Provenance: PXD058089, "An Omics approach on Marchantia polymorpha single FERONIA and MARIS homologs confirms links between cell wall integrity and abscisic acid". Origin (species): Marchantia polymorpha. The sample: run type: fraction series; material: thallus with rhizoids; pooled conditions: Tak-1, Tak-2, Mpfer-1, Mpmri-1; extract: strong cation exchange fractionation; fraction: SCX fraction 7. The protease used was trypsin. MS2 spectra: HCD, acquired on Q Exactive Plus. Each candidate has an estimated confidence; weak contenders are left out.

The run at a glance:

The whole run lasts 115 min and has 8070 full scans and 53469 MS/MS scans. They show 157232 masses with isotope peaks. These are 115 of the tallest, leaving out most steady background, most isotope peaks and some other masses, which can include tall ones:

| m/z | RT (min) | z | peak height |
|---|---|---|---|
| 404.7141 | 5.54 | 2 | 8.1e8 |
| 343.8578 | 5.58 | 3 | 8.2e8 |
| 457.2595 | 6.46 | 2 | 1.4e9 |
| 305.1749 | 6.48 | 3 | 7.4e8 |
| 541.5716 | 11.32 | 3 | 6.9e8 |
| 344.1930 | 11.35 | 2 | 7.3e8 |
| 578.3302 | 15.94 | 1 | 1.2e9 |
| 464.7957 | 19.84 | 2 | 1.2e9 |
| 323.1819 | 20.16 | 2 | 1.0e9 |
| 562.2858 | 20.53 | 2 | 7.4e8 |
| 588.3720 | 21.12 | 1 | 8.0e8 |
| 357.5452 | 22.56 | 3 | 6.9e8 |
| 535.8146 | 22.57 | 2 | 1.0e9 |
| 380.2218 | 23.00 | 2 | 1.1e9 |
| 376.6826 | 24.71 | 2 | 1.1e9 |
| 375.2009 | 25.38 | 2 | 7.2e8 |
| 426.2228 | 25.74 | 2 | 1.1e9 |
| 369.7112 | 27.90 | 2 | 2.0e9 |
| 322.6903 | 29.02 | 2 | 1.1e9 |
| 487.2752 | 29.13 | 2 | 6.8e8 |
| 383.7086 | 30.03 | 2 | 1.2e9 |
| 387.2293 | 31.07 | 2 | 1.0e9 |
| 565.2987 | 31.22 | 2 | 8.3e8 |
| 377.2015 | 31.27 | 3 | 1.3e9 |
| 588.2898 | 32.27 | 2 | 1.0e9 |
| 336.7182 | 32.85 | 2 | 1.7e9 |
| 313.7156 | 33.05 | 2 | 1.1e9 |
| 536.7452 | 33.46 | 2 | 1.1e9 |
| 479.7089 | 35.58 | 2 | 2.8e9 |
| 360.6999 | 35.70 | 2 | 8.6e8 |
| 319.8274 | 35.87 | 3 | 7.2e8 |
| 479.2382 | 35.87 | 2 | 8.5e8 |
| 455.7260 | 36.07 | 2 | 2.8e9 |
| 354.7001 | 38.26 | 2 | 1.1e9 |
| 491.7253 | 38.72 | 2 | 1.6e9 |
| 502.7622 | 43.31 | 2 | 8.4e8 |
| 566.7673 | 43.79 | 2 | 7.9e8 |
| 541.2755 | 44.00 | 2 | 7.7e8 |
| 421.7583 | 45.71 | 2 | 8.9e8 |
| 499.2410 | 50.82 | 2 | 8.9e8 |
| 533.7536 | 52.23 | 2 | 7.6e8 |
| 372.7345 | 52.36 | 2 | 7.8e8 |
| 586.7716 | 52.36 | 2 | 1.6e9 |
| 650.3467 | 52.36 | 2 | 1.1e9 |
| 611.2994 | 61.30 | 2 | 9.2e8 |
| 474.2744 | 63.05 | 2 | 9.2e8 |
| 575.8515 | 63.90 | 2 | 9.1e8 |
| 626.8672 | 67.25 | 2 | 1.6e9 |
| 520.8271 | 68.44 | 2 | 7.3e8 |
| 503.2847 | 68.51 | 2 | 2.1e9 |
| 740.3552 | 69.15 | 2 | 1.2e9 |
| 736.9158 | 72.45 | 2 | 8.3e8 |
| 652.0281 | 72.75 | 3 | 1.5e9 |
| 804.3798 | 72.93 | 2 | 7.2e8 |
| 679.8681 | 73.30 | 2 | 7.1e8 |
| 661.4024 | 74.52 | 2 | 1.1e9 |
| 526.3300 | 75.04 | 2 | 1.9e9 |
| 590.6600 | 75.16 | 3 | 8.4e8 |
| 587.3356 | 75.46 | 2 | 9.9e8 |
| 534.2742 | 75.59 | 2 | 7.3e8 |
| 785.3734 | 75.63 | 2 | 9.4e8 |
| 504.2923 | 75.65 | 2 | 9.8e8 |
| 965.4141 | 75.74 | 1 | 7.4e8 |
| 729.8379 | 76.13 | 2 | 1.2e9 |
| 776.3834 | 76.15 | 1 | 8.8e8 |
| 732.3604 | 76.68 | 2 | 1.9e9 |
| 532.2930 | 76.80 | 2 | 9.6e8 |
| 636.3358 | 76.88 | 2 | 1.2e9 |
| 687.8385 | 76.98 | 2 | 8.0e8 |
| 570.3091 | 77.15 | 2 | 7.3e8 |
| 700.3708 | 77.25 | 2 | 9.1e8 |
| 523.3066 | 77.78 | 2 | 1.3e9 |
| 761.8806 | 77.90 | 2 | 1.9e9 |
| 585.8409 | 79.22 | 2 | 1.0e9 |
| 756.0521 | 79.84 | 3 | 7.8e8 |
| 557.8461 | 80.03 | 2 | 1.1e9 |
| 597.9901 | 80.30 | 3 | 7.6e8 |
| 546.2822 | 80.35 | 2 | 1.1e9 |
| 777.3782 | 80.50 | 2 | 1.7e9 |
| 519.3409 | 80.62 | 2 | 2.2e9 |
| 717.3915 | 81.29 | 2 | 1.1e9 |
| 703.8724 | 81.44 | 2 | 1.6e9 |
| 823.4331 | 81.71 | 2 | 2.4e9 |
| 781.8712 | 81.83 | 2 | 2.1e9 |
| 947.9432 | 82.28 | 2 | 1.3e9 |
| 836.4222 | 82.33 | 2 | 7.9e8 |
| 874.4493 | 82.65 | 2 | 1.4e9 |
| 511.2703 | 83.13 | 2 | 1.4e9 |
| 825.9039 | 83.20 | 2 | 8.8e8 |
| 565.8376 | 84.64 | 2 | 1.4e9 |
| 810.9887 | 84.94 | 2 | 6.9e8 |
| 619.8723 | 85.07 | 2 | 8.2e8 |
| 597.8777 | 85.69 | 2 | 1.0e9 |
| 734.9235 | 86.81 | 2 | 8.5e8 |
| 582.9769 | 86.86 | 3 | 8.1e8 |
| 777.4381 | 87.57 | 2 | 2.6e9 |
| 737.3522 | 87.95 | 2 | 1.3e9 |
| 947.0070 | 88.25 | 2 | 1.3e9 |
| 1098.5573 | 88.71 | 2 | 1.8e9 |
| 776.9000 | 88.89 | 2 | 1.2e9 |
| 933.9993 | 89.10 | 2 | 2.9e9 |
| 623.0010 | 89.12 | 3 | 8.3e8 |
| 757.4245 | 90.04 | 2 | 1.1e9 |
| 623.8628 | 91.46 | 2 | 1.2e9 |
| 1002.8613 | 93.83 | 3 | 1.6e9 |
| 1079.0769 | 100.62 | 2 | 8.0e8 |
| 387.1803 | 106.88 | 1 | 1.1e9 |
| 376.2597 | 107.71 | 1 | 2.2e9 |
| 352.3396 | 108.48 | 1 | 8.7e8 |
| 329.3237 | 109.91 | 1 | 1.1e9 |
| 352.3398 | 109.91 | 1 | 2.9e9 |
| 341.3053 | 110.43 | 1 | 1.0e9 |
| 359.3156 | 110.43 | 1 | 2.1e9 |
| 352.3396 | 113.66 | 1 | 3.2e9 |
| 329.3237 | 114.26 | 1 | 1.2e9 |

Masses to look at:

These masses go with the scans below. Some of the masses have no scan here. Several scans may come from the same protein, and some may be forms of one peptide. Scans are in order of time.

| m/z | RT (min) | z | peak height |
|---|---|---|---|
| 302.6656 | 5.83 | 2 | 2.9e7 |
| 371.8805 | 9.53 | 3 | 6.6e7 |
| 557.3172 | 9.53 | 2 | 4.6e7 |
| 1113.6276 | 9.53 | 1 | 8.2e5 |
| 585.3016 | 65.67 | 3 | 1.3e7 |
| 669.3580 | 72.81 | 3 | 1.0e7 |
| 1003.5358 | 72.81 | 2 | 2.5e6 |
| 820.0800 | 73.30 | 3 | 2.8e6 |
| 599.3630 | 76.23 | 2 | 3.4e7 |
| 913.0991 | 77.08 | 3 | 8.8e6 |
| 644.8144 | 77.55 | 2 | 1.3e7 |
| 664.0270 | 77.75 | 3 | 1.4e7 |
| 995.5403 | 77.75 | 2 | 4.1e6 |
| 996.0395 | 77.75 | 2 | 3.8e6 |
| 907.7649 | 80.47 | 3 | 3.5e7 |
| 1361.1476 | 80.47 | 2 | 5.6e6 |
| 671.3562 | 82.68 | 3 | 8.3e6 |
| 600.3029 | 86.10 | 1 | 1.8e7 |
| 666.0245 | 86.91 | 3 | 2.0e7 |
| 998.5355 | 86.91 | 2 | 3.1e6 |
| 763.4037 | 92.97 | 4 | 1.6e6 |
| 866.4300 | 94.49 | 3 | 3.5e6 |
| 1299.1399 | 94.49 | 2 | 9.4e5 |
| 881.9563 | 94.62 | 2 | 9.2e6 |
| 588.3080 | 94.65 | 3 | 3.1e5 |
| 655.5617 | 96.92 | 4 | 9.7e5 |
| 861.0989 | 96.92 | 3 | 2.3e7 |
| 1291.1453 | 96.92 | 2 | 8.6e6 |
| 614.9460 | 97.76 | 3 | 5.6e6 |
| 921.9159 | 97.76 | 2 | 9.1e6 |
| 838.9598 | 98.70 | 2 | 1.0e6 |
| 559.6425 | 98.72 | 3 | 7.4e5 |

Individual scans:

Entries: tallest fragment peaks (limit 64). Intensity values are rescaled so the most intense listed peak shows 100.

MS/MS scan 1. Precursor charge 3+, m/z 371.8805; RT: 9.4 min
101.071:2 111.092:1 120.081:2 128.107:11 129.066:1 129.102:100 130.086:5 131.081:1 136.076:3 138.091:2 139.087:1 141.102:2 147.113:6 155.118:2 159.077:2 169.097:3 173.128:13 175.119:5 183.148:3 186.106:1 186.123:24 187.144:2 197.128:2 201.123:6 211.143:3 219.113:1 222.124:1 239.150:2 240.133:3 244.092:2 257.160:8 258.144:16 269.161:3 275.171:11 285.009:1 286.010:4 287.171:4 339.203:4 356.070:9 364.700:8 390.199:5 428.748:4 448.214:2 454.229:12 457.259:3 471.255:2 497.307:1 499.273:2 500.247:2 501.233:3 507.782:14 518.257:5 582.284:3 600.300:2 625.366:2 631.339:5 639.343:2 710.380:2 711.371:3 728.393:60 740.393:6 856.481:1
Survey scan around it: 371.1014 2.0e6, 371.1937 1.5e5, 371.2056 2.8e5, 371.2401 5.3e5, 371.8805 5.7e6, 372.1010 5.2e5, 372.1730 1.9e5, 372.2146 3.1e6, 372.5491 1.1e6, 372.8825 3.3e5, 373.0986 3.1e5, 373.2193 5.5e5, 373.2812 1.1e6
Fragment assignments: y1 147.11, y2 275.17, y2^2 138.09, y3 390.20, y4 518.26, y5 631.34, y6 728.39, y6^2 364.70, y7 856.48, y7^2 428.75, y8^2 457.26, y9^2 507.78, b2 201.12, b3 258.14, y1-18 129.10, y1-17 130.09, y2-18 257.16, y4-18 500.25, y4-17 501.23, y6-18 710.38, y6-17 711.37, y9-17^2 499.27, b3-18 240.13, a2 173.13, int. TG-28 131.08, int. TG 159.08, int. PL-28 183.15, int. GK 186.12, int. PL 211.14, int. QD 244.09, int. TGK-18 269.16, int. TGK 287.17, int. PLQ 339.20, int. PLQD 454.23, int. PLQDQ 582.28, immonium Q 101.07
Assignment: VTGKPLQDQK - 99%

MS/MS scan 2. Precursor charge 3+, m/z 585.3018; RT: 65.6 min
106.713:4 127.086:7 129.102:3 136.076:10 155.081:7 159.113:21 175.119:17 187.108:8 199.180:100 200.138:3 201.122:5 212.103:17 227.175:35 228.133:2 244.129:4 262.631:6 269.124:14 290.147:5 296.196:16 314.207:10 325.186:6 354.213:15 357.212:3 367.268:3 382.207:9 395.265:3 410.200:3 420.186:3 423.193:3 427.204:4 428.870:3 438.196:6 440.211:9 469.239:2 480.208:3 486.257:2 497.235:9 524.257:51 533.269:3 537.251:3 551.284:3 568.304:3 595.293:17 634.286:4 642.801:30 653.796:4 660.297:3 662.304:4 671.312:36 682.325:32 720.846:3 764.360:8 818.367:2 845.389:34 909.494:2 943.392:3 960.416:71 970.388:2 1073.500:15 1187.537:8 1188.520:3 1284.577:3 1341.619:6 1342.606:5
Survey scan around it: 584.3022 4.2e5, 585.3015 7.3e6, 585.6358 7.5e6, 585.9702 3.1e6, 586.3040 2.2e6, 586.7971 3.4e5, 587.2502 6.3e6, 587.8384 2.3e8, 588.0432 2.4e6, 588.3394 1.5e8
Fragment assignments: y1 175.12, y2 290.15, y3 427.20, y4 524.26, y4^2 262.63, y5 595.29, y6 682.33, y7 845.39, y8 960.42, y9 1073.50, y9^2 537.25, y10 1187.54, y11^2 642.80, y12 1341.62, y12^2 671.31, y13^2 720.85, y14^2 764.36, b2 227.18, b3 314.21, b9 909.49, y8-17 943.39, y11-17^2 634.29, y12-18^2 662.30, b3-18 296.20, b4-18 395.27, a2 199.18, int. GP-28 127.09, int. GP 155.08, int. SV-28 159.11, int. SV 187.11, int. NI-28 200.14, int. IS 201.12, int. PN 212.10, int. NI 228.13, int. SVG 244.13, int. GPN 269.12, int. PNI 325.19, int. ISVG 357.21, int. GPNI 382.21, int. PNID 440.21, immonium Y 136.08
Assignment: IISVGPNIDYSAPHDR - 99%

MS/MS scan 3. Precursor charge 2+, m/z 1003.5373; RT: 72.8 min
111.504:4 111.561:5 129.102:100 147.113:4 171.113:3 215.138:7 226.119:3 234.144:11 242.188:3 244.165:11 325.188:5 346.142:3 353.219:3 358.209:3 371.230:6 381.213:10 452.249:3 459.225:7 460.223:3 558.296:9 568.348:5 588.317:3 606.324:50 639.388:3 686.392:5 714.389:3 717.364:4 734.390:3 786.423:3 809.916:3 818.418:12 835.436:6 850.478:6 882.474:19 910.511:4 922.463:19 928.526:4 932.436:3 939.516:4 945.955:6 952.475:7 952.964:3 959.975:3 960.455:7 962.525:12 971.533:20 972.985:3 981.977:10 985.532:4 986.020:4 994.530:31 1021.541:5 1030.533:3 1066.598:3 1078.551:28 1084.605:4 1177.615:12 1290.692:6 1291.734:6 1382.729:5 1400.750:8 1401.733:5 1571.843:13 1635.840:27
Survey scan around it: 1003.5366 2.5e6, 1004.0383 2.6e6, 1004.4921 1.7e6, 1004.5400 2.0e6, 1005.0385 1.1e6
Fragment assignments: y1 147.11, y2 234.14, y3 381.21, y4 452.25, y6 606.32, y7 734.39, y8 835.44, y9 922.46, y10 1021.54, y11 1078.55, y12 1177.62, y13 1290.69, y16 1635.84, y16^2 818.42, y17^2 882.47, b3 371.23, b8 928.53, b9 985.53, b10 1084.61, b13 1400.75, y1-18 129.10, y6-18 588.32, y7-17 717.36, y16-64 1571.84, y16-64^2 786.42, y16-17^2 809.92, y17-64^2 850.48, b3-18 353.22, b8-18 910.51, b10-18 1066.60, b13-18 1382.73, a2 215.14, p-64^2 971.53, p-18^2 994.53, int. QP 226.12, int. LK 242.19, int. PTM[Oxidation] 346.14, int. PTM[Oxidation]L 459.23, int. PGAFS 460.22, int. PTM[Oxidation]LV 558.30
Assignment: ELKPTM[Oxidation]LVGVSTQPGAFSK - 99%

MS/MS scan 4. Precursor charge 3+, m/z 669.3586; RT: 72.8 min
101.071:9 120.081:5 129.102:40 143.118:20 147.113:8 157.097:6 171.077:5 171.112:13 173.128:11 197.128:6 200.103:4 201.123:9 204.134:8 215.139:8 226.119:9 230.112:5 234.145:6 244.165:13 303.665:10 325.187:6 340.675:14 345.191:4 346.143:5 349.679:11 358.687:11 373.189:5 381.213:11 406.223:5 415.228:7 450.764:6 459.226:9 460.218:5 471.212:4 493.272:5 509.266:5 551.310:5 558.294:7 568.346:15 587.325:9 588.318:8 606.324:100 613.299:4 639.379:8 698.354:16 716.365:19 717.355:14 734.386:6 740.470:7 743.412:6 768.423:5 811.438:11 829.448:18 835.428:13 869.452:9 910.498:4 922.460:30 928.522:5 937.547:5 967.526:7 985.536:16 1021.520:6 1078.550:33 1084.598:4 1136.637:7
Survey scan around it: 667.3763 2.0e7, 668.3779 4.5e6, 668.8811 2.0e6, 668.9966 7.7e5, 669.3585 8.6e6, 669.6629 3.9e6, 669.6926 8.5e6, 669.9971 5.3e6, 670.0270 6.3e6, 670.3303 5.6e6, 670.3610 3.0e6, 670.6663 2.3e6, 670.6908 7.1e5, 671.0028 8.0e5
The same neutral mass as scan 3, in a different charge state and at about the same time. The peaks in common include scan 3's y2, y3, y6, y7, y8, y9, y10 and y11.
Fragment assignments: y1 147.11, y2 234.15, y3 381.21, y5 509.27, y6 606.32, y6^2 303.67, y7 734.39, y8 835.43, y9 922.46, y10 1021.52, y11 1078.55, b6 716.37, b6^2 358.69, b7 829.45, b7^2 415.23, b8 928.52, b9 985.54, b9^2 493.27, b10 1084.60, y1-18 129.10, y6-18 588.32, y7-17 717.36, b5-18 551.31, b6-18 698.35, b6-18^2 349.68, b7-18 811.44, b7-18^2 406.22, b8-18 910.50, b9-18 967.53, a2 215.14, int. VG 157.10, int. QP 226.12, int. TQ 230.11, int. PTM[Oxidation] 346.14, int. PGAF 373.19, int. PTM[Oxidation]L 459.23, int. PGAFS 460.22, int. PTM[Oxidation]LV 558.29, immonium Q 101.07, immonium F 120.08
Assignment: ELKPTM[Oxidation]LVGVSTQPGAFSK - 99%

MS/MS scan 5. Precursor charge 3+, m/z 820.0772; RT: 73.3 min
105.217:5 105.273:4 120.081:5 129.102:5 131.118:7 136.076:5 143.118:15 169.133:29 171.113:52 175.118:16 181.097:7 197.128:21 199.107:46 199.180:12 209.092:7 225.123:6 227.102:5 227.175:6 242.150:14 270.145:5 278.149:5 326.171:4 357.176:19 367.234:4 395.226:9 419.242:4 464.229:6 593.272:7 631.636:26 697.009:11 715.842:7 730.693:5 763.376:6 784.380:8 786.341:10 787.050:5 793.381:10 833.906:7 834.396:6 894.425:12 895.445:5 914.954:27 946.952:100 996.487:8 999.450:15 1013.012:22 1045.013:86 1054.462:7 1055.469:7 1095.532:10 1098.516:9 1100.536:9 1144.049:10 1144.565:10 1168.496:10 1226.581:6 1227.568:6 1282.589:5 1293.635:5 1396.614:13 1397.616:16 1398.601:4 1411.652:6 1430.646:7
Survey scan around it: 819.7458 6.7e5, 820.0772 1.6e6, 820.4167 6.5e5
Fragment assignments: y1 175.12, y3 419.24, y11^2 715.84, y13^2 833.91, y15^2 946.95, y16^2 996.49, y17^2 1045.01, y18^2 1095.53, y18^3 730.69, b2 171.11, y15-64^2 914.95, y17-64^2 1013.01, a2 143.12, int. APT 270.15, int. VPE 326.17, int. PTPV 395.23
Assignment: VAPTPVPEVHHEDM[Oxidation]QELIMIR isolated at M+1 - 75% or VAPTPVPEVHHEDMQELIM[Oxidation]IR isolated at M+1 - 15%
The doubt is over which residue is modified.

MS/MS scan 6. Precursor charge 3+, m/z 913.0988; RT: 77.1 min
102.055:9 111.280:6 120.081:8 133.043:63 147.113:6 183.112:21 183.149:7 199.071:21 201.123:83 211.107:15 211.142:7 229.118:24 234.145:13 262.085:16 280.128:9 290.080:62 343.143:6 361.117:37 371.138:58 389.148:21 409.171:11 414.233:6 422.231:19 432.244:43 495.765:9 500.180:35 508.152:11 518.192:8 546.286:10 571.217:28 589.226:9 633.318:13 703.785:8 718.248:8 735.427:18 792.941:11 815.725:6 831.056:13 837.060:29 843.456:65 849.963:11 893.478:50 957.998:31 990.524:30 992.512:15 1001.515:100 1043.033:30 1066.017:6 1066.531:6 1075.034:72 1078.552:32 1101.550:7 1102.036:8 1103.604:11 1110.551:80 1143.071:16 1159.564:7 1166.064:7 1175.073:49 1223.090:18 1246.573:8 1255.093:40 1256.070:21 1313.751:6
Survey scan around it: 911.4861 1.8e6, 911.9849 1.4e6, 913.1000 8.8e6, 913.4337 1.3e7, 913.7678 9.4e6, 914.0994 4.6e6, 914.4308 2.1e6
Fragment assignments: y1 147.11, y2 234.15, y4 432.24, y5 546.29, y6 633.32, y8 843.46, y8^2 422.23, y9 990.52, y9^2 495.77, y10 1103.60, y12 1313.75, y13^2 735.43, y14^2 792.94, y15^2 849.96, y16^2 893.48, y17^2 958.00, y18^2 1001.52, y19^2 1075.03, y20^2 1110.55, y21^2 1175.07, y22^2 1255.09, y22^3 837.06, b2 229.12, b3 389.15, b4 518.19, b5 589.23, y4-18 414.23, y18-18^2 992.51, y19-64^2 1043.03, y20-64^2 1078.55, y20-18^2 1101.55, y20-17^2 1102.04, y21-64^2 1143.07, y21-18^2 1166.06, y22-64^2 1223.09, y22-17^2 1246.57, b2-18 211.11, b3-18 371.14, b4-18 500.18, b5-18 571.22, b6-18 718.25, a1 102.06, a2 201.12, int. PI-28 183.15, int. PI 211.14, int. C[Carbamidomethyl]E-28 262.09, int. C[Carbamidomethyl]E 290.08, int. C[Carbamidomethyl]EA 361.12, int. C[Carbamidomethyl]EAM[Oxidation] 508.15, immonium F 120.08, immonium C(cam) 133.04
Assignment: EVC[Carbamidomethyl]EAM[Oxidation]SESNDRPIIFPLSNPTSK - 99%

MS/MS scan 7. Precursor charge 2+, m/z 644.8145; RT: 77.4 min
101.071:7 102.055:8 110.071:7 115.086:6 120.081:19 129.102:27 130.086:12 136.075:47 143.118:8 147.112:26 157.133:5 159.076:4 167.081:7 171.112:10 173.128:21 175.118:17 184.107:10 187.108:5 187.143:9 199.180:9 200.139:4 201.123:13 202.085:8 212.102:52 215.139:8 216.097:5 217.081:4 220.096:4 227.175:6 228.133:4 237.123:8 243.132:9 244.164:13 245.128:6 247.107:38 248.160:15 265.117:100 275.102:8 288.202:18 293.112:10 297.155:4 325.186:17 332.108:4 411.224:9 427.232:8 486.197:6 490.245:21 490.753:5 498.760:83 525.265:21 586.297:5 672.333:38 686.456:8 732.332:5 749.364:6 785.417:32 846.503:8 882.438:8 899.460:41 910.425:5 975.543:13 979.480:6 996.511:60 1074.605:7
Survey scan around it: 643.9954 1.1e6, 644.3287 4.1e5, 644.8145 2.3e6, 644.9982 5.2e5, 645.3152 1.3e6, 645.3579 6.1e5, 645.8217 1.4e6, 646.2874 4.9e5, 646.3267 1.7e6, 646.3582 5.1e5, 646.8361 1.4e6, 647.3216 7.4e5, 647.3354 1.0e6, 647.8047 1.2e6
Fragment assignments: y1 147.11, y2 248.16, y3 411.22, y4 525.27, y5 672.33, y6 785.42, y7 899.46, y8 996.51, y8^2 498.76, b2 293.11, y1-18 129.10, y1-17 130.09, y7-17 882.44, y8-17 979.48, y8-17^2 490.25, b2-18 275.10, b4-18 486.20, a1 102.06, a2 265.12, int. PN-28 184.11, int. NL-28 200.14, int. PN 212.10, int. NL 228.13, int. PNL 325.19, int. PNLFN 586.30, int. PNLFNY 749.36, immonium F 120.08, immonium Y 136.08
Assignment: EYPNLFNYTK - 99%

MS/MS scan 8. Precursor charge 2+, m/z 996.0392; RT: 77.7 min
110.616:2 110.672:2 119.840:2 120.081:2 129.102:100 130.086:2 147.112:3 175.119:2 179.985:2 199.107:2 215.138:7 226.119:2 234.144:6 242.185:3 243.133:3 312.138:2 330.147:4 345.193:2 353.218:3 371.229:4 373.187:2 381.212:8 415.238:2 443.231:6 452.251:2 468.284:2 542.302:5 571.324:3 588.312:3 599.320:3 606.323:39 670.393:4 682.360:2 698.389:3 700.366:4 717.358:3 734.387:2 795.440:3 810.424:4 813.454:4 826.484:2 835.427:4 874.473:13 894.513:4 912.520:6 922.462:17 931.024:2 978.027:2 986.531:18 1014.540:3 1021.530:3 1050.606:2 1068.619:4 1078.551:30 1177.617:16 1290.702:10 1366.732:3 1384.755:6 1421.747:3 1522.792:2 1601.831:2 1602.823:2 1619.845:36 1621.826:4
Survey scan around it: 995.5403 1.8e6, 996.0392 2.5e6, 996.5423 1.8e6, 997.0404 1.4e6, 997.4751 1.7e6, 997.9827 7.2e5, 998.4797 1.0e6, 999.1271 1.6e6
Fragment assignments: y1 147.11, y2 234.14, y3 381.21, y4 452.25, y6 606.32, y7 734.39, y8 835.43, y9 922.46, y10 1021.53, y11 1078.55, y12 1177.62, y13 1290.70, y14 1421.75, y15 1522.79, y16 1619.85, y16^2 810.42, y17^2 874.47, b2 243.13, b3 371.23, b4 468.28, b6 700.37, b7 813.45, b8 912.52, b10 1068.62, b13 1384.76, y1-18 129.10, y1-17 130.09, y6-18 588.31, y7-17 717.36, y16-18 1601.83, y16-17 1602.82, b3-18 353.22, b6-18 682.36, b7-18 795.44, b8-18 894.51, b10-18 1050.61, b13-18 1366.73, a2 215.14, p-18^2 986.53, int. PT 199.11, int. QP 226.12, int. LK 242.19, int. PTM-18 312.14, int. PTM 330.15, int. PGAF 373.19, int. PTML 443.23, int. PTMLV 542.30, int. PTMLVG 599.32, immonium F 120.08
Assignment: ELKPTMLVGVSTQPGAFSK isolated at M+1 - 99%

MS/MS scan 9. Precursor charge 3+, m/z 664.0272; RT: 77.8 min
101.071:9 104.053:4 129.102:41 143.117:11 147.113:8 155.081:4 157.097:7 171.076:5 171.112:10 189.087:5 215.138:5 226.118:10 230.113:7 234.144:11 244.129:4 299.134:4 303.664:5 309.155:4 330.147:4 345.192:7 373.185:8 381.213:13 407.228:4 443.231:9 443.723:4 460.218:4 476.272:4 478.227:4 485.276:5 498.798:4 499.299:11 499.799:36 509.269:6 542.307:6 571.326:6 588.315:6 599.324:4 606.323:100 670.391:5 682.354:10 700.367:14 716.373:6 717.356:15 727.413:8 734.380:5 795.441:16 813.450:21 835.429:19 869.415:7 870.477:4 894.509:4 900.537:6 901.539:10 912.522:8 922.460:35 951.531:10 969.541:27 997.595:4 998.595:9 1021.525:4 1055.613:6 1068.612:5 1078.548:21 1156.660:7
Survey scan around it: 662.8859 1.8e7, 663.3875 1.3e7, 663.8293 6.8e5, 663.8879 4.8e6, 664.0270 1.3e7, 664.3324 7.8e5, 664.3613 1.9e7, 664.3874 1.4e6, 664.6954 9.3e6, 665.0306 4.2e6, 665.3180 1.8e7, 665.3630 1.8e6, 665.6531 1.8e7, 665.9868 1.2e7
Compared with scan 4, the neutral mass is about 15.99 Da lighter. Recurring here: scan 4's y5, y6, y6^2, y7, y8, y9, y10 and y11. Shifted by that mass, divided by the ion's charge: that scan's b6 to 700.37, b7 to 813.45, b7^2 to 407.23, b8 to 912.52, b9 to 969.54.
Fragment assignments: y1 147.11, y2 234.14, y3 381.21, y5 509.27, y6 606.32, y6^2 303.66, y7 734.38, y8 835.43, y9 922.46, y10 1021.53, y11 1078.55, b6 700.37, b7 813.45, b7^2 407.23, b8 912.52, b9 969.54, b9^2 485.28, b10 1068.61, y1-18 129.10, y6-18 588.32, y7-18 716.37, y7-17 717.36, b6-18 682.35, b7-18 795.44, b8-18 894.51, b9-18 951.53, b9-18^2 476.27, a2 215.14, int. PG 155.08, int. VG 157.10, int. ST-18 171.08, int. ST 189.09, int. QP 226.12, int. TQ 230.11, int. GVS 244.13, int. PTM 330.15, int. PGAF 373.19, int. PTML 443.23, int. PGAFS 460.22, int. PTMLVG 599.32, immonium Q 101.07, immonium M 104.05
Assignment: ELKPTMLVGVSTQPGAFSK - 99%

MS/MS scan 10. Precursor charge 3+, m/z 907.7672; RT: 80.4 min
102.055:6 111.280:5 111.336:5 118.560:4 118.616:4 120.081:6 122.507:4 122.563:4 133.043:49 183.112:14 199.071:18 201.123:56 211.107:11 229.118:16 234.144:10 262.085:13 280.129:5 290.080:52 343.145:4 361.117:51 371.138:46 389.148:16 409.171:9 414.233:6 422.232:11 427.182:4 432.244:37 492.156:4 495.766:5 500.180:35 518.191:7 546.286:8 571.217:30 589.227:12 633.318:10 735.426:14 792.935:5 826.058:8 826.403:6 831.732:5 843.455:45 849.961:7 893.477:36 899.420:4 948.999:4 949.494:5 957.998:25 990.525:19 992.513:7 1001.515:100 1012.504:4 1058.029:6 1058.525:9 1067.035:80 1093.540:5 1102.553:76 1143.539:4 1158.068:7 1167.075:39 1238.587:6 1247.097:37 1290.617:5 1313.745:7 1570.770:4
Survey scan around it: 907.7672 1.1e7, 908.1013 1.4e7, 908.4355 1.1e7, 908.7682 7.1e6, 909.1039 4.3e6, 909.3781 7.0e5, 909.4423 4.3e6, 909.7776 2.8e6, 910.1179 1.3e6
Relative to scan 6, the neutral mass is about 15.99 Da lighter. The peaks in common include that scan's y9^2, y12, y13^2, y14^2, y15^2, y16^2, y17^2 and y18^2. Moved by the same mass, divided by the ion's charge: that scan's y19^2 to 1067.04, y20^2 to 1102.55, y21^2 to 1167.08, y22^2 to 1247.10, y22^3 to 831.73.
Fragment assignments: y2 234.14, y4 432.24, y5 546.29, y6 633.32, y8 843.46, y8^2 422.23, y9 990.53, y9^2 495.77, y12 1313.75, y13^2 735.43, y14^2 792.94, y15^2 849.96, y16^2 893.48, y17^2 958.00, y18^2 1001.52, y19^2 1067.04, y20^2 1102.55, y21^2 1167.08, y22^2 1247.10, y22^3 831.73, b2 229.12, b3 389.15, b4 518.19, b5 589.23, y4-18 414.23, y17-18^2 949.00, y18-18^2 992.51, y19-18^2 1058.03, y19-17^2 1058.53, y20-18^2 1093.54, y21-18^2 1158.07, y22-17^2 1238.59, b2-18 211.11, b3-18 371.14, b4-18 500.18, b5-18 571.22, a1 102.06, a2 201.12, int. C[Carbamidomethyl]E-28 262.09, int. C[Carbamidomethyl]E 290.08, int. C[Carbamidomethyl]EA 361.12, int. C[Carbamidomethyl]EAM 492.16, immonium F 120.08, immonium C(cam) 133.04, y17-18^2 iso1 949.49
Assignment: EVC[Carbamidomethyl]EAMSESNDRPIIFPLSNPTSK - 99%

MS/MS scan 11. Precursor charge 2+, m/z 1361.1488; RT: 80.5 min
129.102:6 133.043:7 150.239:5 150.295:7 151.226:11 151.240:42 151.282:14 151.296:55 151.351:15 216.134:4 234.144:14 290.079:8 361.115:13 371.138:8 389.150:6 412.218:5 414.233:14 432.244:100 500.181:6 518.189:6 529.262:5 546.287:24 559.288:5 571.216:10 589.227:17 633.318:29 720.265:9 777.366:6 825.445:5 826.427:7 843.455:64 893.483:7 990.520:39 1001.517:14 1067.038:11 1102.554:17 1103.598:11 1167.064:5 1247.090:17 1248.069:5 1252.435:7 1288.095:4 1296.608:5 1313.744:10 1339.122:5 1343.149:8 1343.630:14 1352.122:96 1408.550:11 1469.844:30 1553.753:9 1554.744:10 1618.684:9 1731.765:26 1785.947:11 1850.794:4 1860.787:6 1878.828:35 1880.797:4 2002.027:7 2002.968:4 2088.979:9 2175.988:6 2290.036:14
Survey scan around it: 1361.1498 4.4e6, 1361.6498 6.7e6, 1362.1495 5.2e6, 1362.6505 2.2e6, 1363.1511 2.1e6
The same neutral mass as scan 10, at another charge and at about the same time. Recurring here: that scan's y9, y12, y16^2, y18^2, y19^2, y20^2, y21^2 and y22^2.
Fragment assignments: y2 234.14, y4 432.24, y5 546.29, y6 633.32, y8 843.46, y9 990.52, y10 1103.60, y12 1313.74, y13 1469.84, y16 1785.95, y16^2 893.48, y18 2002.03, y18^2 1001.52, y19^2 1067.04, y20^2 1102.55, y21^2 1167.06, y22^2 1247.09, y23^2 1296.61, b3 389.15, b4 518.19, b5 589.23, b6 720.27, b11 1252.44, b12 1408.55, b14 1618.68, b15 1731.77, b16 1878.83, b18 2088.98, b19 2175.99, b20 2290.04, b23^2 1288.10, y1-18 129.10, y2-18 216.13, y4-18 414.23, y5-17 529.26, y8-18 825.45, y8-17 826.43, b3-18 371.14, b4-18 500.18, b5-18 571.22, p-18^2 1352.12, int. C[Carbamidomethyl]E 290.08, int. C[Carbamidomethyl]EA 361.12, int. PLSN 412.22, immonium C(cam) 133.04
Assignment: EVC[Carbamidomethyl]EAMSESNDRPIIFPLSNPTSK - 99%

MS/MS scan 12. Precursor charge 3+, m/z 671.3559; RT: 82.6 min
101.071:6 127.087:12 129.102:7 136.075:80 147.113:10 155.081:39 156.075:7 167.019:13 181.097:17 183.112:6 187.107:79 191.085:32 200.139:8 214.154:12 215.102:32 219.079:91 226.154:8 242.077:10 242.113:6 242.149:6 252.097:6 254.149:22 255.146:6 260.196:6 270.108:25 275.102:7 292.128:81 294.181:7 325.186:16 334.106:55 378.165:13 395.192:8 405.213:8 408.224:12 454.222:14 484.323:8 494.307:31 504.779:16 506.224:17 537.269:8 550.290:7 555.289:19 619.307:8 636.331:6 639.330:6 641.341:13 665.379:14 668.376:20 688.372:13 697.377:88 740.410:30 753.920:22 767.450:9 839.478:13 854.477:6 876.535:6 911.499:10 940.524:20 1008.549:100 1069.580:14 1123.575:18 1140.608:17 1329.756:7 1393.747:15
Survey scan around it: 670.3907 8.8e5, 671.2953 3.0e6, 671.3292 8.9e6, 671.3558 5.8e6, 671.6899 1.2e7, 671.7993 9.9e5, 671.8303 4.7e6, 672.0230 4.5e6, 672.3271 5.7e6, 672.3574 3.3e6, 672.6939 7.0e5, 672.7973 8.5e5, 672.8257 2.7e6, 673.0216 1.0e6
Fragment assignments: y1 147.11, y2 260.20, y4 494.31, y5 641.34, y6 740.41, y7 839.48, y8 940.52, y10 1140.61, y13 1393.75, y13^2 697.38, y14^2 753.92, b2 215.10, b3 378.17, b4 506.22, b5 619.31, y1-18 129.10, y10-17 1123.58, y13-64 1329.76, y13-64^2 665.38, y13-18^2 688.37, a2 187.11, int. PG-28 127.09, int. PG 155.08, int. QI-28 214.15, int. QI 242.15, int. PGV 254.15, int. YQ 292.13, int. PGVA 325.19, int. YQI 405.21, immonium Q 101.07, immonium Y 136.08
Assignment: DVYQIPGVAETVVM[Oxidation]PHIK - 99%
Likely also present: M[Oxidation]ADPGSVLFNFK, 2+, precursor 671.33. Ions: b2 219.08, y2 294.18, b3 334.11, y3 408.22, y4 555.29, y5 668.38, y7 854.48, y8 911.50, y9 1008.55

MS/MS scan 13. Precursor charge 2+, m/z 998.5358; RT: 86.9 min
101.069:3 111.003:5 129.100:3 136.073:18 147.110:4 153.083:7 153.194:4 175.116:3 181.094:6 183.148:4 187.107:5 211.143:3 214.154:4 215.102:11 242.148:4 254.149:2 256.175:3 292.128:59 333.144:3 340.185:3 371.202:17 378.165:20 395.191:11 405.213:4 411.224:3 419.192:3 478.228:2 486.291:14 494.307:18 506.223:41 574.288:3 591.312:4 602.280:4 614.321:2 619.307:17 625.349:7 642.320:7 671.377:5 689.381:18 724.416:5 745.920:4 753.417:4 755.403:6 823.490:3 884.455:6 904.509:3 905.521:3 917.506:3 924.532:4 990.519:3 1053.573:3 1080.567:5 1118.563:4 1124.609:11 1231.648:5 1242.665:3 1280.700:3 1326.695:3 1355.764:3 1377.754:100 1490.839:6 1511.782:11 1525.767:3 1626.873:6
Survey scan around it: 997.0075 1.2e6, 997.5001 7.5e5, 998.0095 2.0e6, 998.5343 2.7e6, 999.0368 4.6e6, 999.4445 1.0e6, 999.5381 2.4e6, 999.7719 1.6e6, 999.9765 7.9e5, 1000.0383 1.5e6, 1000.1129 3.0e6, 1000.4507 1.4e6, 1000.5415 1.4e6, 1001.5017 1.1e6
Against scan 12, the neutral mass is about 15.99 Da lighter. Shared peaks include scan 12's b2, b3, b4, b5 and y4. Shifted by that mass: that scan's y5 to 625.35, y6 to 724.42, y7 to 823.49, y8 to 924.53, y10 to 1124.61.
Fragment assignments: y4 494.31, y5 625.35, y6 724.42, y7 823.49, y8 924.53, y9 1053.57, y10 1124.61, y12 1280.70, y13 1377.75, y13^2 689.38, y14 1490.84, y14^2 745.92, b2 215.10, b3 378.17, b4 506.22, b5 619.31, b5-17 602.28, a2 187.11, a4 478.23, a5 591.31, int. IP-28 183.15, int. IP 211.14, int. QI-28 214.15, int. QI 242.15, int. PGV 254.15, int. YQ 292.13, int. YQI 405.21, immonium Q 101.07, immonium Y 136.07
Assignment: DVYQIPGVAETVVMPHIK - 99%

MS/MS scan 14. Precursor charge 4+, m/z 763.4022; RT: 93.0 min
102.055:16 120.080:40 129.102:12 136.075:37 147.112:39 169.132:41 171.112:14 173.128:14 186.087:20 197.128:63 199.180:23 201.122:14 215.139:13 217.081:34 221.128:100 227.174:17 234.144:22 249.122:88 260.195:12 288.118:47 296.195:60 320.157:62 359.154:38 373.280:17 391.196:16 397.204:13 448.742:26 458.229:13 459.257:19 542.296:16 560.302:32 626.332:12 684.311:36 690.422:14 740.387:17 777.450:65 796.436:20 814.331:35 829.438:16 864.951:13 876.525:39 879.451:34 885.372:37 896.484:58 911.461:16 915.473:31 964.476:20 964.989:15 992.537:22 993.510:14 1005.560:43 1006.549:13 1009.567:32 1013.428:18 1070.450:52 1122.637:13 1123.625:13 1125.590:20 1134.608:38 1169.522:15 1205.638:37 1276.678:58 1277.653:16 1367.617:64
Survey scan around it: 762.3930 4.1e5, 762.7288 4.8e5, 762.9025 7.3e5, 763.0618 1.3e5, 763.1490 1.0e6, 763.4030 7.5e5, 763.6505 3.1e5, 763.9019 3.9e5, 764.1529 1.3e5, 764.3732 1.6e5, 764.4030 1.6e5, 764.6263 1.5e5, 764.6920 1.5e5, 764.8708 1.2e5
Fragment assignments: y1 147.11, y2 234.14, y3 397.20, y6 814.33, y7 885.37, y8 1013.43, y9 1070.45, y10 1169.52, y12 1367.62, y12^2 684.31, b2 227.17, b8 896.48, b9 1009.57, b10 1122.64, y1-18 129.10, b8-17 879.45, b9-17 992.54, a2 199.18, int. PVV 296.20, int. PVVY 459.26, int. PVVYT 560.30, immonium E 102.06, immonium Y 136.08
Assignment: LLINNAQELLPVVYTPTVGQAC[Carbamidomethyl]QEYSK isolated at M+2 - 99%

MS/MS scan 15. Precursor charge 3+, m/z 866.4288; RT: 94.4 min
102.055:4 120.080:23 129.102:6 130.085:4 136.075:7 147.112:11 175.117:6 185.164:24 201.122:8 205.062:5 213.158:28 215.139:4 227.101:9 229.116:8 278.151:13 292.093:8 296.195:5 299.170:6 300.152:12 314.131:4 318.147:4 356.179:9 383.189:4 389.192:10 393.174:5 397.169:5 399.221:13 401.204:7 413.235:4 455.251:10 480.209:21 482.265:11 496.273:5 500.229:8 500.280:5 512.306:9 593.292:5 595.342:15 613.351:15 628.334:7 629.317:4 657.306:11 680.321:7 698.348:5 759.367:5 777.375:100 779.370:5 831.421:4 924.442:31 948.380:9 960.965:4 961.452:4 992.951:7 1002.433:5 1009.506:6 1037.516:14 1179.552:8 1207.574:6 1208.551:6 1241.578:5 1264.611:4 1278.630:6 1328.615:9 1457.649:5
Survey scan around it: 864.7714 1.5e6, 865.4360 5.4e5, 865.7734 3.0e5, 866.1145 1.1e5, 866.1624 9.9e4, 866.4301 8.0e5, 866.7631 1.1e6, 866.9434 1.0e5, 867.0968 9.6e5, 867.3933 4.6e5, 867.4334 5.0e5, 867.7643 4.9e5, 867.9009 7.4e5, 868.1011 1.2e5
Fragment assignments: y1 147.11, y2 278.15, y3 393.17, y4 480.21, y5 593.29, y6 680.32, y7 777.38, y7^2 389.19, y8 924.44, y9 1037.52, y11 1241.58, y12 1328.62, y13 1457.65, y18^2 992.95, b2 213.16, b4 399.22, b5 512.31, b6 613.35, y1-18 129.10, y1-17 130.09, y7-18 759.37, y12-64 1264.61, y18-64^2 960.97, b6-18 595.34, b10-18 1009.51, a2 185.16, int. SI 201.12, int. GM[Oxidation] 205.06, int. LT 215.14, int. PE 227.10, int. DL 229.12, int. SGM[Oxidation] 292.09, int. LAD 300.15, int. PES 314.13, int. GM[Oxidation]L 318.15, int. LADL 413.24, int. PSISD 500.23, int. PESTLE 657.31, immonium E 102.06, immonium F 120.08
Assignment: VLADLTPESTLESGM[Oxidation]LFPSISDMK - 99%

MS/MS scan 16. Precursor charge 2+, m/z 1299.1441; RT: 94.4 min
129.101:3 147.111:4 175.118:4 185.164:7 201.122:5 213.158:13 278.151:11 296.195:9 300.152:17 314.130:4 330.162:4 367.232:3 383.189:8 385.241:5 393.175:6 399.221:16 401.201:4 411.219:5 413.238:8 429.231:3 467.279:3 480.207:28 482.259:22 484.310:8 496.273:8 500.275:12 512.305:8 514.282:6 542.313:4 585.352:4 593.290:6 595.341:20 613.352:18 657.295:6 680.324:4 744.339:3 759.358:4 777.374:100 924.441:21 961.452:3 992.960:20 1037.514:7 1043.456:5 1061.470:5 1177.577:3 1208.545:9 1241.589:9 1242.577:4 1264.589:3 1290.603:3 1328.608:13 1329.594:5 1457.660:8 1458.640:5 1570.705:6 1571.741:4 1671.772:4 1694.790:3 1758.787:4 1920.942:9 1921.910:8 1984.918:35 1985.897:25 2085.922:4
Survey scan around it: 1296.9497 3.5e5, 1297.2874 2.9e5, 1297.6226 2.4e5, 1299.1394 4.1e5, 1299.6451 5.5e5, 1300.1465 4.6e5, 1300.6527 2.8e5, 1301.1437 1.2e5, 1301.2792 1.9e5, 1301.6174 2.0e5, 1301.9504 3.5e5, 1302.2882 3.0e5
Same neutral mass as scan 15, at another charge and at about the same time. Shared peaks include that scan's y6, y7, y8, y9, y11, y12, y13 and y18^2.
Fragment assignments: y1 147.11, y2 278.15, y3 393.18, y4 480.21, y5 593.29, y6 680.32, y7 777.37, y8 924.44, y9 1037.51, y11 1241.59, y12 1328.61, y13 1457.66, y15 1671.77, y16 1758.79, y18 1984.92, y18^2 992.96, y19 2085.92, b2 213.16, b4 399.22, b5 512.31, b6 613.35, y1-18 129.10, y7-18 759.36, y11-64 1177.58, b6-18 595.34, a2 185.16, a5 484.31, a6 585.35, p-17^2 1290.60, int. SI 201.12, int. LAD 300.15, int. PES 314.13, int. DLT 330.16, int. ADLT 401.20, int. LADL 413.24
Assignment: VLADLTPESTLESGM[Oxidation]LFPSISDMK - 99%

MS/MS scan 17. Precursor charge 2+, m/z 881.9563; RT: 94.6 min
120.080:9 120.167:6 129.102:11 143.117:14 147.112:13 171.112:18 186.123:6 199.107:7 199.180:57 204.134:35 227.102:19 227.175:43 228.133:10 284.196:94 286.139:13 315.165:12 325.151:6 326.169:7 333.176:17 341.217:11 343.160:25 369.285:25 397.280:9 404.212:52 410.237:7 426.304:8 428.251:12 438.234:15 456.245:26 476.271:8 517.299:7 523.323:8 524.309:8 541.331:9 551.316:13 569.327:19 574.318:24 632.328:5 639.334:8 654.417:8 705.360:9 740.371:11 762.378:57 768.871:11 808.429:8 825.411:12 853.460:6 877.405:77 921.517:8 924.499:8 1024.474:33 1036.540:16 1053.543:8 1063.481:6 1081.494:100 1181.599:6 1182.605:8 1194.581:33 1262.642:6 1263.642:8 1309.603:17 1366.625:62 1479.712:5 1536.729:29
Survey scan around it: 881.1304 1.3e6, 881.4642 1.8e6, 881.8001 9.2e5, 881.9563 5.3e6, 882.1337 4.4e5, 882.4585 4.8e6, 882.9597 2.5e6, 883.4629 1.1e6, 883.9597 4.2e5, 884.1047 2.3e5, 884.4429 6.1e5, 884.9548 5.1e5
Fragment assignments: y1 147.11, y2 204.13, y3 333.18, y4 404.21, y5 517.30, y6 574.32, y7 705.36, y8 762.38, y9 877.41, y10 1024.47, y11 1081.49, y12 1194.58, y13 1309.60, y14 1366.63, y15 1479.71, y16 1536.73, y16^2 768.87, y17^2 825.41, b2 227.18, b3 284.20, b4 397.28, b6 569.33, y1-18 129.10, y2-18 186.12, y3-18 315.17, y11-18 1063.48, b6-18 551.32, a2 199.18, a4 369.29, a6 541.33, int. LG-28 143.12, int. LG 171.11, int. GLG 228.13, int. LGD 286.14, int. LGLG 341.22, int. GLGD 343.16, immonium F 120.08
Assignment: ILGLGDLGFN[Deamidated]GMGIAEGK - 99%

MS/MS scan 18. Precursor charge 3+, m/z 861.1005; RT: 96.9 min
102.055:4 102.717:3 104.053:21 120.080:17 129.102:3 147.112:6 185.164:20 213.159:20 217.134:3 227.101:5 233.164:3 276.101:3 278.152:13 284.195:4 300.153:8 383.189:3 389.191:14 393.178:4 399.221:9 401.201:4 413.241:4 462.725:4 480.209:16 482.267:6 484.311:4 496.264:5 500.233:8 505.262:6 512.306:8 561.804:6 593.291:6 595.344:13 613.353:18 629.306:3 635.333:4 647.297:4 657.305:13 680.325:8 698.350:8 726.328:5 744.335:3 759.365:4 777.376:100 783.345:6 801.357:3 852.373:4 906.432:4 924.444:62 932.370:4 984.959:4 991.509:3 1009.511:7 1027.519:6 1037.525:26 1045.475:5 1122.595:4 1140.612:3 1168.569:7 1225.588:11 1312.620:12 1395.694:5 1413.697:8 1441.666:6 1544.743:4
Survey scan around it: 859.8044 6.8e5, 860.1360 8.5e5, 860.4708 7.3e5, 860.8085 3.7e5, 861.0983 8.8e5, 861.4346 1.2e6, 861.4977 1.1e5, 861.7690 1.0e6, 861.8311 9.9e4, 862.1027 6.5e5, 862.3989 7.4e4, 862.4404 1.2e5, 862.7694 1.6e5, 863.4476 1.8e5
Compared with scan 15, this peptide measures about 15.98 Da lighter. Recurring here: that scan's y3, y4, y5, y6, y7, y7^2, y8 and y9. Moved by the same mass, divided by the ion's charge: that scan's y11 to 1225.59, y12 to 1312.62, y13 to 1441.67, y18^2 to 984.96.
Fragment assignments: y1 147.11, y2 278.15, y3 393.18, y4 480.21, y5 593.29, y6 680.33, y7 777.38, y7^2 389.19, y8 924.44, y8^2 462.73, y9 1037.53, y10 1168.57, y11 1225.59, y12 1312.62, y13 1441.67, y18^2 984.96, b2 213.16, b3 284.20, b4 399.22, b5 512.31, b6 613.35, b10 1027.52, b11 1140.61, b14 1413.70, b15 1544.74, y1-18 129.10, y7-18 759.37, y8-18 906.43, b6-18 595.34, b10-18 1009.51, b11-18 1122.60, b14-18 1395.69, a2 185.16, a5 484.31, int. PE 227.10, int. SGM 276.10, int. LAD 300.15, int. ADLT 401.20, int. PSISD 500.23, int. PESTLE 657.31, immonium E 102.06, immonium M 104.05, immonium F 120.08
Assignment: VLADLTPESTLESGMLFPSISDMK - 99%

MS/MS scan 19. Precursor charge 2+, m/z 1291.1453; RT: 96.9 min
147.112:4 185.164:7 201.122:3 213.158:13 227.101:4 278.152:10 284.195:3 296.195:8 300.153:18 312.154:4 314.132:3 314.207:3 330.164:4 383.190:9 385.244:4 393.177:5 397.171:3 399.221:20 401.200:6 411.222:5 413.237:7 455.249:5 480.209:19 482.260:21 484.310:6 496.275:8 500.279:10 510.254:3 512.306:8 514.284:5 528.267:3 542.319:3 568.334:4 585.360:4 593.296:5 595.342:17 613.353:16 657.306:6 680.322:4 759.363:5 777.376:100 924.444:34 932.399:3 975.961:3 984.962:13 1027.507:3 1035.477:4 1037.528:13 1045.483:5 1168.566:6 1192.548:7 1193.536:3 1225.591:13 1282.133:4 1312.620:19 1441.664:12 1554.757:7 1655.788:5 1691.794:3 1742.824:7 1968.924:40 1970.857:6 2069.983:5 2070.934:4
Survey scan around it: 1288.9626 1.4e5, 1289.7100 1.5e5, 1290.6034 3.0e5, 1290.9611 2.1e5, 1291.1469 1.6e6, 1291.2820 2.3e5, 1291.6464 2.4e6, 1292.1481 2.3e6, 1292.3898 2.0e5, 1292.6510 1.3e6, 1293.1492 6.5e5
The same neutral mass as scan 18, in a different charge state and at about the same time. Shared peaks include scan 18's y7, y8, y9, y10, y11, y12, y13 and y18^2.
Fragment assignments: y1 147.11, y2 278.15, y3 393.18, y4 480.21, y5 593.30, y6 680.32, y7 777.38, y8 924.44, y9 1037.53, y10 1168.57, y11 1225.59, y12 1312.62, y13 1441.66, y14 1554.76, y15 1655.79, y16 1742.82, y18 1968.92, y18^2 984.96, y19 2069.98, y19^2 1035.48, b2 213.16, b3 284.20, b4 399.22, b5 512.31, b6 613.35, y7-18 759.36, y18-18^2 975.96, b6-18 595.34, a2 185.16, a5 484.31, a6 585.36, p-18^2 1282.13, int. SI 201.12, int. PE 227.10, int. LAD 300.15, int. DLT-18 312.15, int. PES 314.13, int. DLT 330.16, int. ADLT 401.20, int. LADL 413.24, int. PESTL 528.27, int. PESTLE 657.31
Assignment: VLADLTPESTLESGMLFPSISDMK - 99%

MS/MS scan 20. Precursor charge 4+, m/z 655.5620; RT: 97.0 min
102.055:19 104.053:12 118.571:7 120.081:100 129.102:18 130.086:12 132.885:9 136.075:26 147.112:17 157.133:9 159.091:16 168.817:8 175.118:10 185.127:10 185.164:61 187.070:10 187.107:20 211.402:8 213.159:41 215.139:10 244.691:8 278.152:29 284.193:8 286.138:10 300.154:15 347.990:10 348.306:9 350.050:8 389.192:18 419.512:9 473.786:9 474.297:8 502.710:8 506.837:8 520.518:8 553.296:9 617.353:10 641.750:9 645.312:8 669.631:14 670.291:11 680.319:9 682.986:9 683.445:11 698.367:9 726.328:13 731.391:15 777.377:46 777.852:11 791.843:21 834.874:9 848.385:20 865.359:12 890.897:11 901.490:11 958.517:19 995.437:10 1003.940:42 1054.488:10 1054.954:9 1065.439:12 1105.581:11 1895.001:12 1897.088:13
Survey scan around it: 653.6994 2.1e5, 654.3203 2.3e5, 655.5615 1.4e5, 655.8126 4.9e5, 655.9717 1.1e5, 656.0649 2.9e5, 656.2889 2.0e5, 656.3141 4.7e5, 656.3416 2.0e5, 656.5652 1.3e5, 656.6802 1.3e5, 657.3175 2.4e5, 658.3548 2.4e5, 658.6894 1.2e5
Fragment assignments: y1 147.11, y2 278.15, y6 680.32, y7 777.38, y7^2 389.19, y16^2 890.90, y18^2 1003.94, b2 213.16, b3 284.19, y1-18 129.10, y1-17 130.09, y18-17^2 995.44, a2 185.16, int. LA-28 157.13, int. LA 185.13, int. AD 187.07, int. LT 215.14, int. LAD 300.15, immonium E 102.06, immonium M 104.05, immonium F 120.08
Assignment: VLADLTPESTLESGMLFPSISDMK plus a potassium ion in place of a proton (+37.956 Da), site not determined - 40%

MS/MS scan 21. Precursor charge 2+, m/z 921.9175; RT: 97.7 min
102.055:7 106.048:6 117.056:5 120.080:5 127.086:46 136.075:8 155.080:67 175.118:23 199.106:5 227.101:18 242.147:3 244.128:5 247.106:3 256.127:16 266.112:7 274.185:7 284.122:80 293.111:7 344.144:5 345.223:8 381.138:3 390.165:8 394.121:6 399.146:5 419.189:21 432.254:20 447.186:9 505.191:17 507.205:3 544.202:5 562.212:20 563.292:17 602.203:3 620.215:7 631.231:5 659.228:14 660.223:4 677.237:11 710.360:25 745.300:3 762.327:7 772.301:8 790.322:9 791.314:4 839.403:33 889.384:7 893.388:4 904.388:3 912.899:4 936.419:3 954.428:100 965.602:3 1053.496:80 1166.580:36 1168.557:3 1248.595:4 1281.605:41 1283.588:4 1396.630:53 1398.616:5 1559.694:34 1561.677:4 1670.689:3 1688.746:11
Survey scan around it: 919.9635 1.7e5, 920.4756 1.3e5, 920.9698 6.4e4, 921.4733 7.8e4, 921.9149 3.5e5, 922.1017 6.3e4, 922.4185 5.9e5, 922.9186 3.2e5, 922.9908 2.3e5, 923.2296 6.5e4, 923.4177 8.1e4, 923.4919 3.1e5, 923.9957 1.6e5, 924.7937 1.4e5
Fragment assignments: y1 175.12, y2 274.19, y3 345.22, y4 432.25, y5 563.29, y6 710.36, y7 839.40, y8 954.43, y9 1053.50, y10 1166.58, y11 1281.61, y12 1396.63, y13 1559.69, y14 1688.75, b2 155.08, b3 284.12, b4 447.19, b5 562.21, b6 677.24, b7 790.32, b8 889.38, y8-18 936.42, b3-18 266.11, b5-18 544.20, b6-18 659.23, a2 127.09, a3 256.13, a4 419.19, a7 762.33, p-18^2 912.90, int. PE-28 199.11, int. PE 227.10, int. EY 293.11, int. DDL 344.14, int. PEY 390.17, int. YDD 394.12, int. PEYD 505.19, int. YDDL 507.21, int. PEYDD 620.22, immonium E 102.06, immonium F 120.08, immonium Y 136.08
Assignment: GPEYDDLVDEFMSAVR - 99%

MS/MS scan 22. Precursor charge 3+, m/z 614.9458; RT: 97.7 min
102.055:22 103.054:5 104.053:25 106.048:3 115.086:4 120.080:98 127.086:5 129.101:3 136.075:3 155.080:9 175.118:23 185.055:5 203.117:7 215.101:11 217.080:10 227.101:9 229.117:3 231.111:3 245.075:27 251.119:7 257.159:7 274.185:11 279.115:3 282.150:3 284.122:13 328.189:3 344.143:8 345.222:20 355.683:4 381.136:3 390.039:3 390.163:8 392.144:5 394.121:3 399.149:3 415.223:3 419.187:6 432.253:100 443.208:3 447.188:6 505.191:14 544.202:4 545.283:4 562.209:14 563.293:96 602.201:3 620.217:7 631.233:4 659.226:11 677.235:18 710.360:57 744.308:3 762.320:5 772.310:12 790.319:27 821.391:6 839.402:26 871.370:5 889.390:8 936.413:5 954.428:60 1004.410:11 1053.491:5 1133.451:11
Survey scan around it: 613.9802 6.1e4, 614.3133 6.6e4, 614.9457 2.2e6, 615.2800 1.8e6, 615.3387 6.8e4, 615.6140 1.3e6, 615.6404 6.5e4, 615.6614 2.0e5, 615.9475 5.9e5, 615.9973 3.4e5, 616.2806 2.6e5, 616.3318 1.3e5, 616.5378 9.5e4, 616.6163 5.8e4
The same neutral mass as scan 21, in a different charge state and at about the same time. Shared peaks include that scan's y2, y3, y4, y5, y6, y7, y8 and y9.
Fragment assignments: y1 175.12, y2 274.19, y3 345.22, y4 432.25, y5 563.29, y5^2 282.15, y6 710.36, y6^2 355.68, y7 839.40, y8 954.43, y9 1053.49, b2 155.08, b3 284.12, b4 447.19, b5 562.21, b6 677.24, b7 790.32, b8 889.39, b9 1004.41, b10 1133.45, y2-17 257.16, y4-17 415.22, y5-18 545.28, y7-18 821.39, y8-18 936.41, b5-18 544.20, b6-18 659.23, b7-18 772.31, b8-18 871.37, a2 127.09, a4 419.19, a7 762.32, int. VD 215.10, int. DE-28 217.08, int. PE 227.10, int. DL 229.12, int. DE 245.08, int. FM-28 251.12, int. FM 279.12, int. DDL 344.14, int. PEY 390.16, int. DEF 392.14, int. YDD 394.12, int. DDLV 443.21, int. PEYD 505.19, int. PEYDD 620.22, immonium E 102.06, immonium M 104.05, immonium F 120.08, immonium Y 136.08
Assignment: GPEYDDLVDEFMSAVR - 99%

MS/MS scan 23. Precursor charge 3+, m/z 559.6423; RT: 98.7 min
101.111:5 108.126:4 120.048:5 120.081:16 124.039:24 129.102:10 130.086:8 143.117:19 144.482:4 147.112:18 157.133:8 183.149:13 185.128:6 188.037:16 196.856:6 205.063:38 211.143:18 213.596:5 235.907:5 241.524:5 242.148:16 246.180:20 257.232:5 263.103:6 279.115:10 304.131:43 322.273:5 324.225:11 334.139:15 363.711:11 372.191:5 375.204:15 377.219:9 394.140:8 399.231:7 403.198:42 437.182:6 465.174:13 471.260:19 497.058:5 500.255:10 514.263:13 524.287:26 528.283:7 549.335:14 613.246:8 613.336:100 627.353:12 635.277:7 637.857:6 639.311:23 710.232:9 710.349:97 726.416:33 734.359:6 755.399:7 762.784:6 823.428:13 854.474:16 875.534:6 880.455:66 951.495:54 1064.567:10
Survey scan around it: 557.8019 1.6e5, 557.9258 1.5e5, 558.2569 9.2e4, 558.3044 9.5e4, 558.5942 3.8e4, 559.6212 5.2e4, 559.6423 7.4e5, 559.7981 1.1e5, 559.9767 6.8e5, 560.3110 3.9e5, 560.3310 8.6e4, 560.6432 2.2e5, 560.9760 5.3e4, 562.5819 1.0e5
Fragment assignments: y1 147.11, y2 246.18, y3 377.22, y4 524.29, y5 639.31, y6 710.35, y7 823.43, y8 880.46, y9 951.50, y10 1064.57, y12^2 637.86, b2 205.06, b3 304.13, b4 403.20, b5 500.26, b6 613.34, b7 726.42, b9 854.47, y1-18 129.10, y1-17 130.09, b6-64 549.34, a4 375.20, int. IA-28 157.13, int. PL-28 183.15, int. IA 185.13, int. PL 211.14, int. IAG 242.15, int. DF 263.10, int. FM 279.12, int. PLI 324.23, int. ADF 334.14, int. DFM 394.14, int. ADFM 465.17, immonium F 120.08
Assignment: GM[Oxidation]VVPLIAGIADFMVK - 99%

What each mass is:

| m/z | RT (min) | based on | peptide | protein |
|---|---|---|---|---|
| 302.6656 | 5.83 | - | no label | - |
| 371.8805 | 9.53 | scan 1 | VTGKPLQDQK | Malic enzyme (A0AAF6C0Q8) |
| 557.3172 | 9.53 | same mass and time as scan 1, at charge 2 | VTGKPLQDQK | Malic enzyme (A0AAF6C0Q8) |
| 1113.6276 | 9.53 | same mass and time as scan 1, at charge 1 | VTGKPLQDQK | Malic enzyme (A0AAF6C0Q8) |
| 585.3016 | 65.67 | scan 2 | IISVGPNIDYSAPHDR | GST C-terminal domain-containing protein (A0A176VTV8) |
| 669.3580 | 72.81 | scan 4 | ELKPTM[Oxidation]LVGVSTQPGAFSK | Malic enzyme (A0AAF6C0Q8) |
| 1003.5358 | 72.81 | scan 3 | ELKPTM[Oxidation]LVGVSTQPGAFSK | Malic enzyme (A0AAF6C0Q8) |
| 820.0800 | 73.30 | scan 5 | VAPTPVPEVHHEDM[Oxidation]QELIMIR isolated at M+1 (site uncertain) | Malic enzyme (A0AAF6C0Q8) |
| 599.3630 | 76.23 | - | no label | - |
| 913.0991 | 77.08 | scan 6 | EVC[Carbamidomethyl]EAM[Oxidation]SESNDRPIIFPLSNPTSK | Malic enzyme (A0AAF6C0Q8) |
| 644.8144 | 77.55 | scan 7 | EYPNLFNYTK | GST C-terminal domain-containing protein (A0A176VTV8) |
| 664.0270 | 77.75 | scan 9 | ELKPTMLVGVSTQPGAFSK | Malic enzyme (A0AAF6C0Q8) |
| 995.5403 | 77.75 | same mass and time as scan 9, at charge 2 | ELKPTMLVGVSTQPGAFSK | Malic enzyme (A0AAF6C0Q8) |
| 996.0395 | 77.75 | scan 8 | ELKPTMLVGVSTQPGAFSK isolated at M+1 | Malic enzyme (A0AAF6C0Q8) |
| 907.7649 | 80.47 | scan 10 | EVC[Carbamidomethyl]EAMSESNDRPIIFPLSNPTSK | Malic enzyme (A0AAF6C0Q8) |
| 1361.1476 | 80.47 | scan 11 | EVC[Carbamidomethyl]EAMSESNDRPIIFPLSNPTSK | Malic enzyme (A0AAF6C0Q8) |
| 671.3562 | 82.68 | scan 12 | DVYQIPGVAETVVM[Oxidation]PHIK | GST C-terminal domain-containing protein (A0A176VTV8) |
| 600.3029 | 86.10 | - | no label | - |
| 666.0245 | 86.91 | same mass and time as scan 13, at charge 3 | DVYQIPGVAETVVMPHIK | GST C-terminal domain-containing protein (A0A176VTV8) |
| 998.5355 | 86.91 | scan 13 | DVYQIPGVAETVVMPHIK | GST C-terminal domain-containing protein (A0A176VTV8) |
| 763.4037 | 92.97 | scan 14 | LLINNAQELLPVVYTPTVGQAC[Carbamidomethyl]QEYSK isolated at M+2 | Malic enzyme (A0AAF6C0Q8) |
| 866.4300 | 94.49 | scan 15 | VLADLTPESTLESGM[Oxidation]LFPSISDMK | Malic enzyme (A0AAF6C0Q8) |
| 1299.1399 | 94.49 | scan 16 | VLADLTPESTLESGM[Oxidation]LFPSISDMK | Malic enzyme (A0AAF6C0Q8) |
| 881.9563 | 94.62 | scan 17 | ILGLGDLGFN[Deamidated]GMGIAEGK | Malic enzyme (A0AAF6C0Q8) |
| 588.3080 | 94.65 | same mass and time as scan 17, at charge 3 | ILGLGDLGFN[Deamidated]GMGIAEGK | Malic enzyme (A0AAF6C0Q8) |
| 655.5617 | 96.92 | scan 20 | VLADLTPESTLESGMLFPSISDMK + a potassium ion in place of a proton (+37.956 Da) (site open) (only a guess) | Malic enzyme (A0AAF6C0Q8), if the peptide is right |
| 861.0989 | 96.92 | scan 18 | VLADLTPESTLESGMLFPSISDMK | Malic enzyme (A0AAF6C0Q8) |
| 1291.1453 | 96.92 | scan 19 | VLADLTPESTLESGMLFPSISDMK | Malic enzyme (A0AAF6C0Q8) |
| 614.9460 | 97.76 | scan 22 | GPEYDDLVDEFMSAVR | Malic enzyme (A0AAF6C0Q8) |
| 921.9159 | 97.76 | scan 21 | GPEYDDLVDEFMSAVR | Malic enzyme (A0AAF6C0Q8) |
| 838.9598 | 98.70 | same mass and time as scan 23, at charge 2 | GM[Oxidation]VVPLIAGIADFMVK | Malic enzyme (A0AAF6C0Q8) |
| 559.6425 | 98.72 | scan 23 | GM[Oxidation]VVPLIAGIADFMVK | Malic enzyme (A0AAF6C0Q8) |

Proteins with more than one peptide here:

- Scans 1, 3, 4, 5, 6, 8, 9, 10, 11, 14, 15, 16, 17, 18, 19, 21, 22 and 23: 9 peptides of Malic enzyme (Mp_7g17310, A0AAF6C0Q8). These scans cover residues 37-63, 105-122, 167-182, 235-244, 319-361, 433-472 and 507-527 of its 1019 residues. Scan 20 may belong here too.
- Scans 2, 7, 12 and 13: 3 peptides of GST C-terminal domain-containing protein (AXG93_369s1470, A0A176VTV8). These scans cover residues 316-343 and 358-373 of its 381 residues.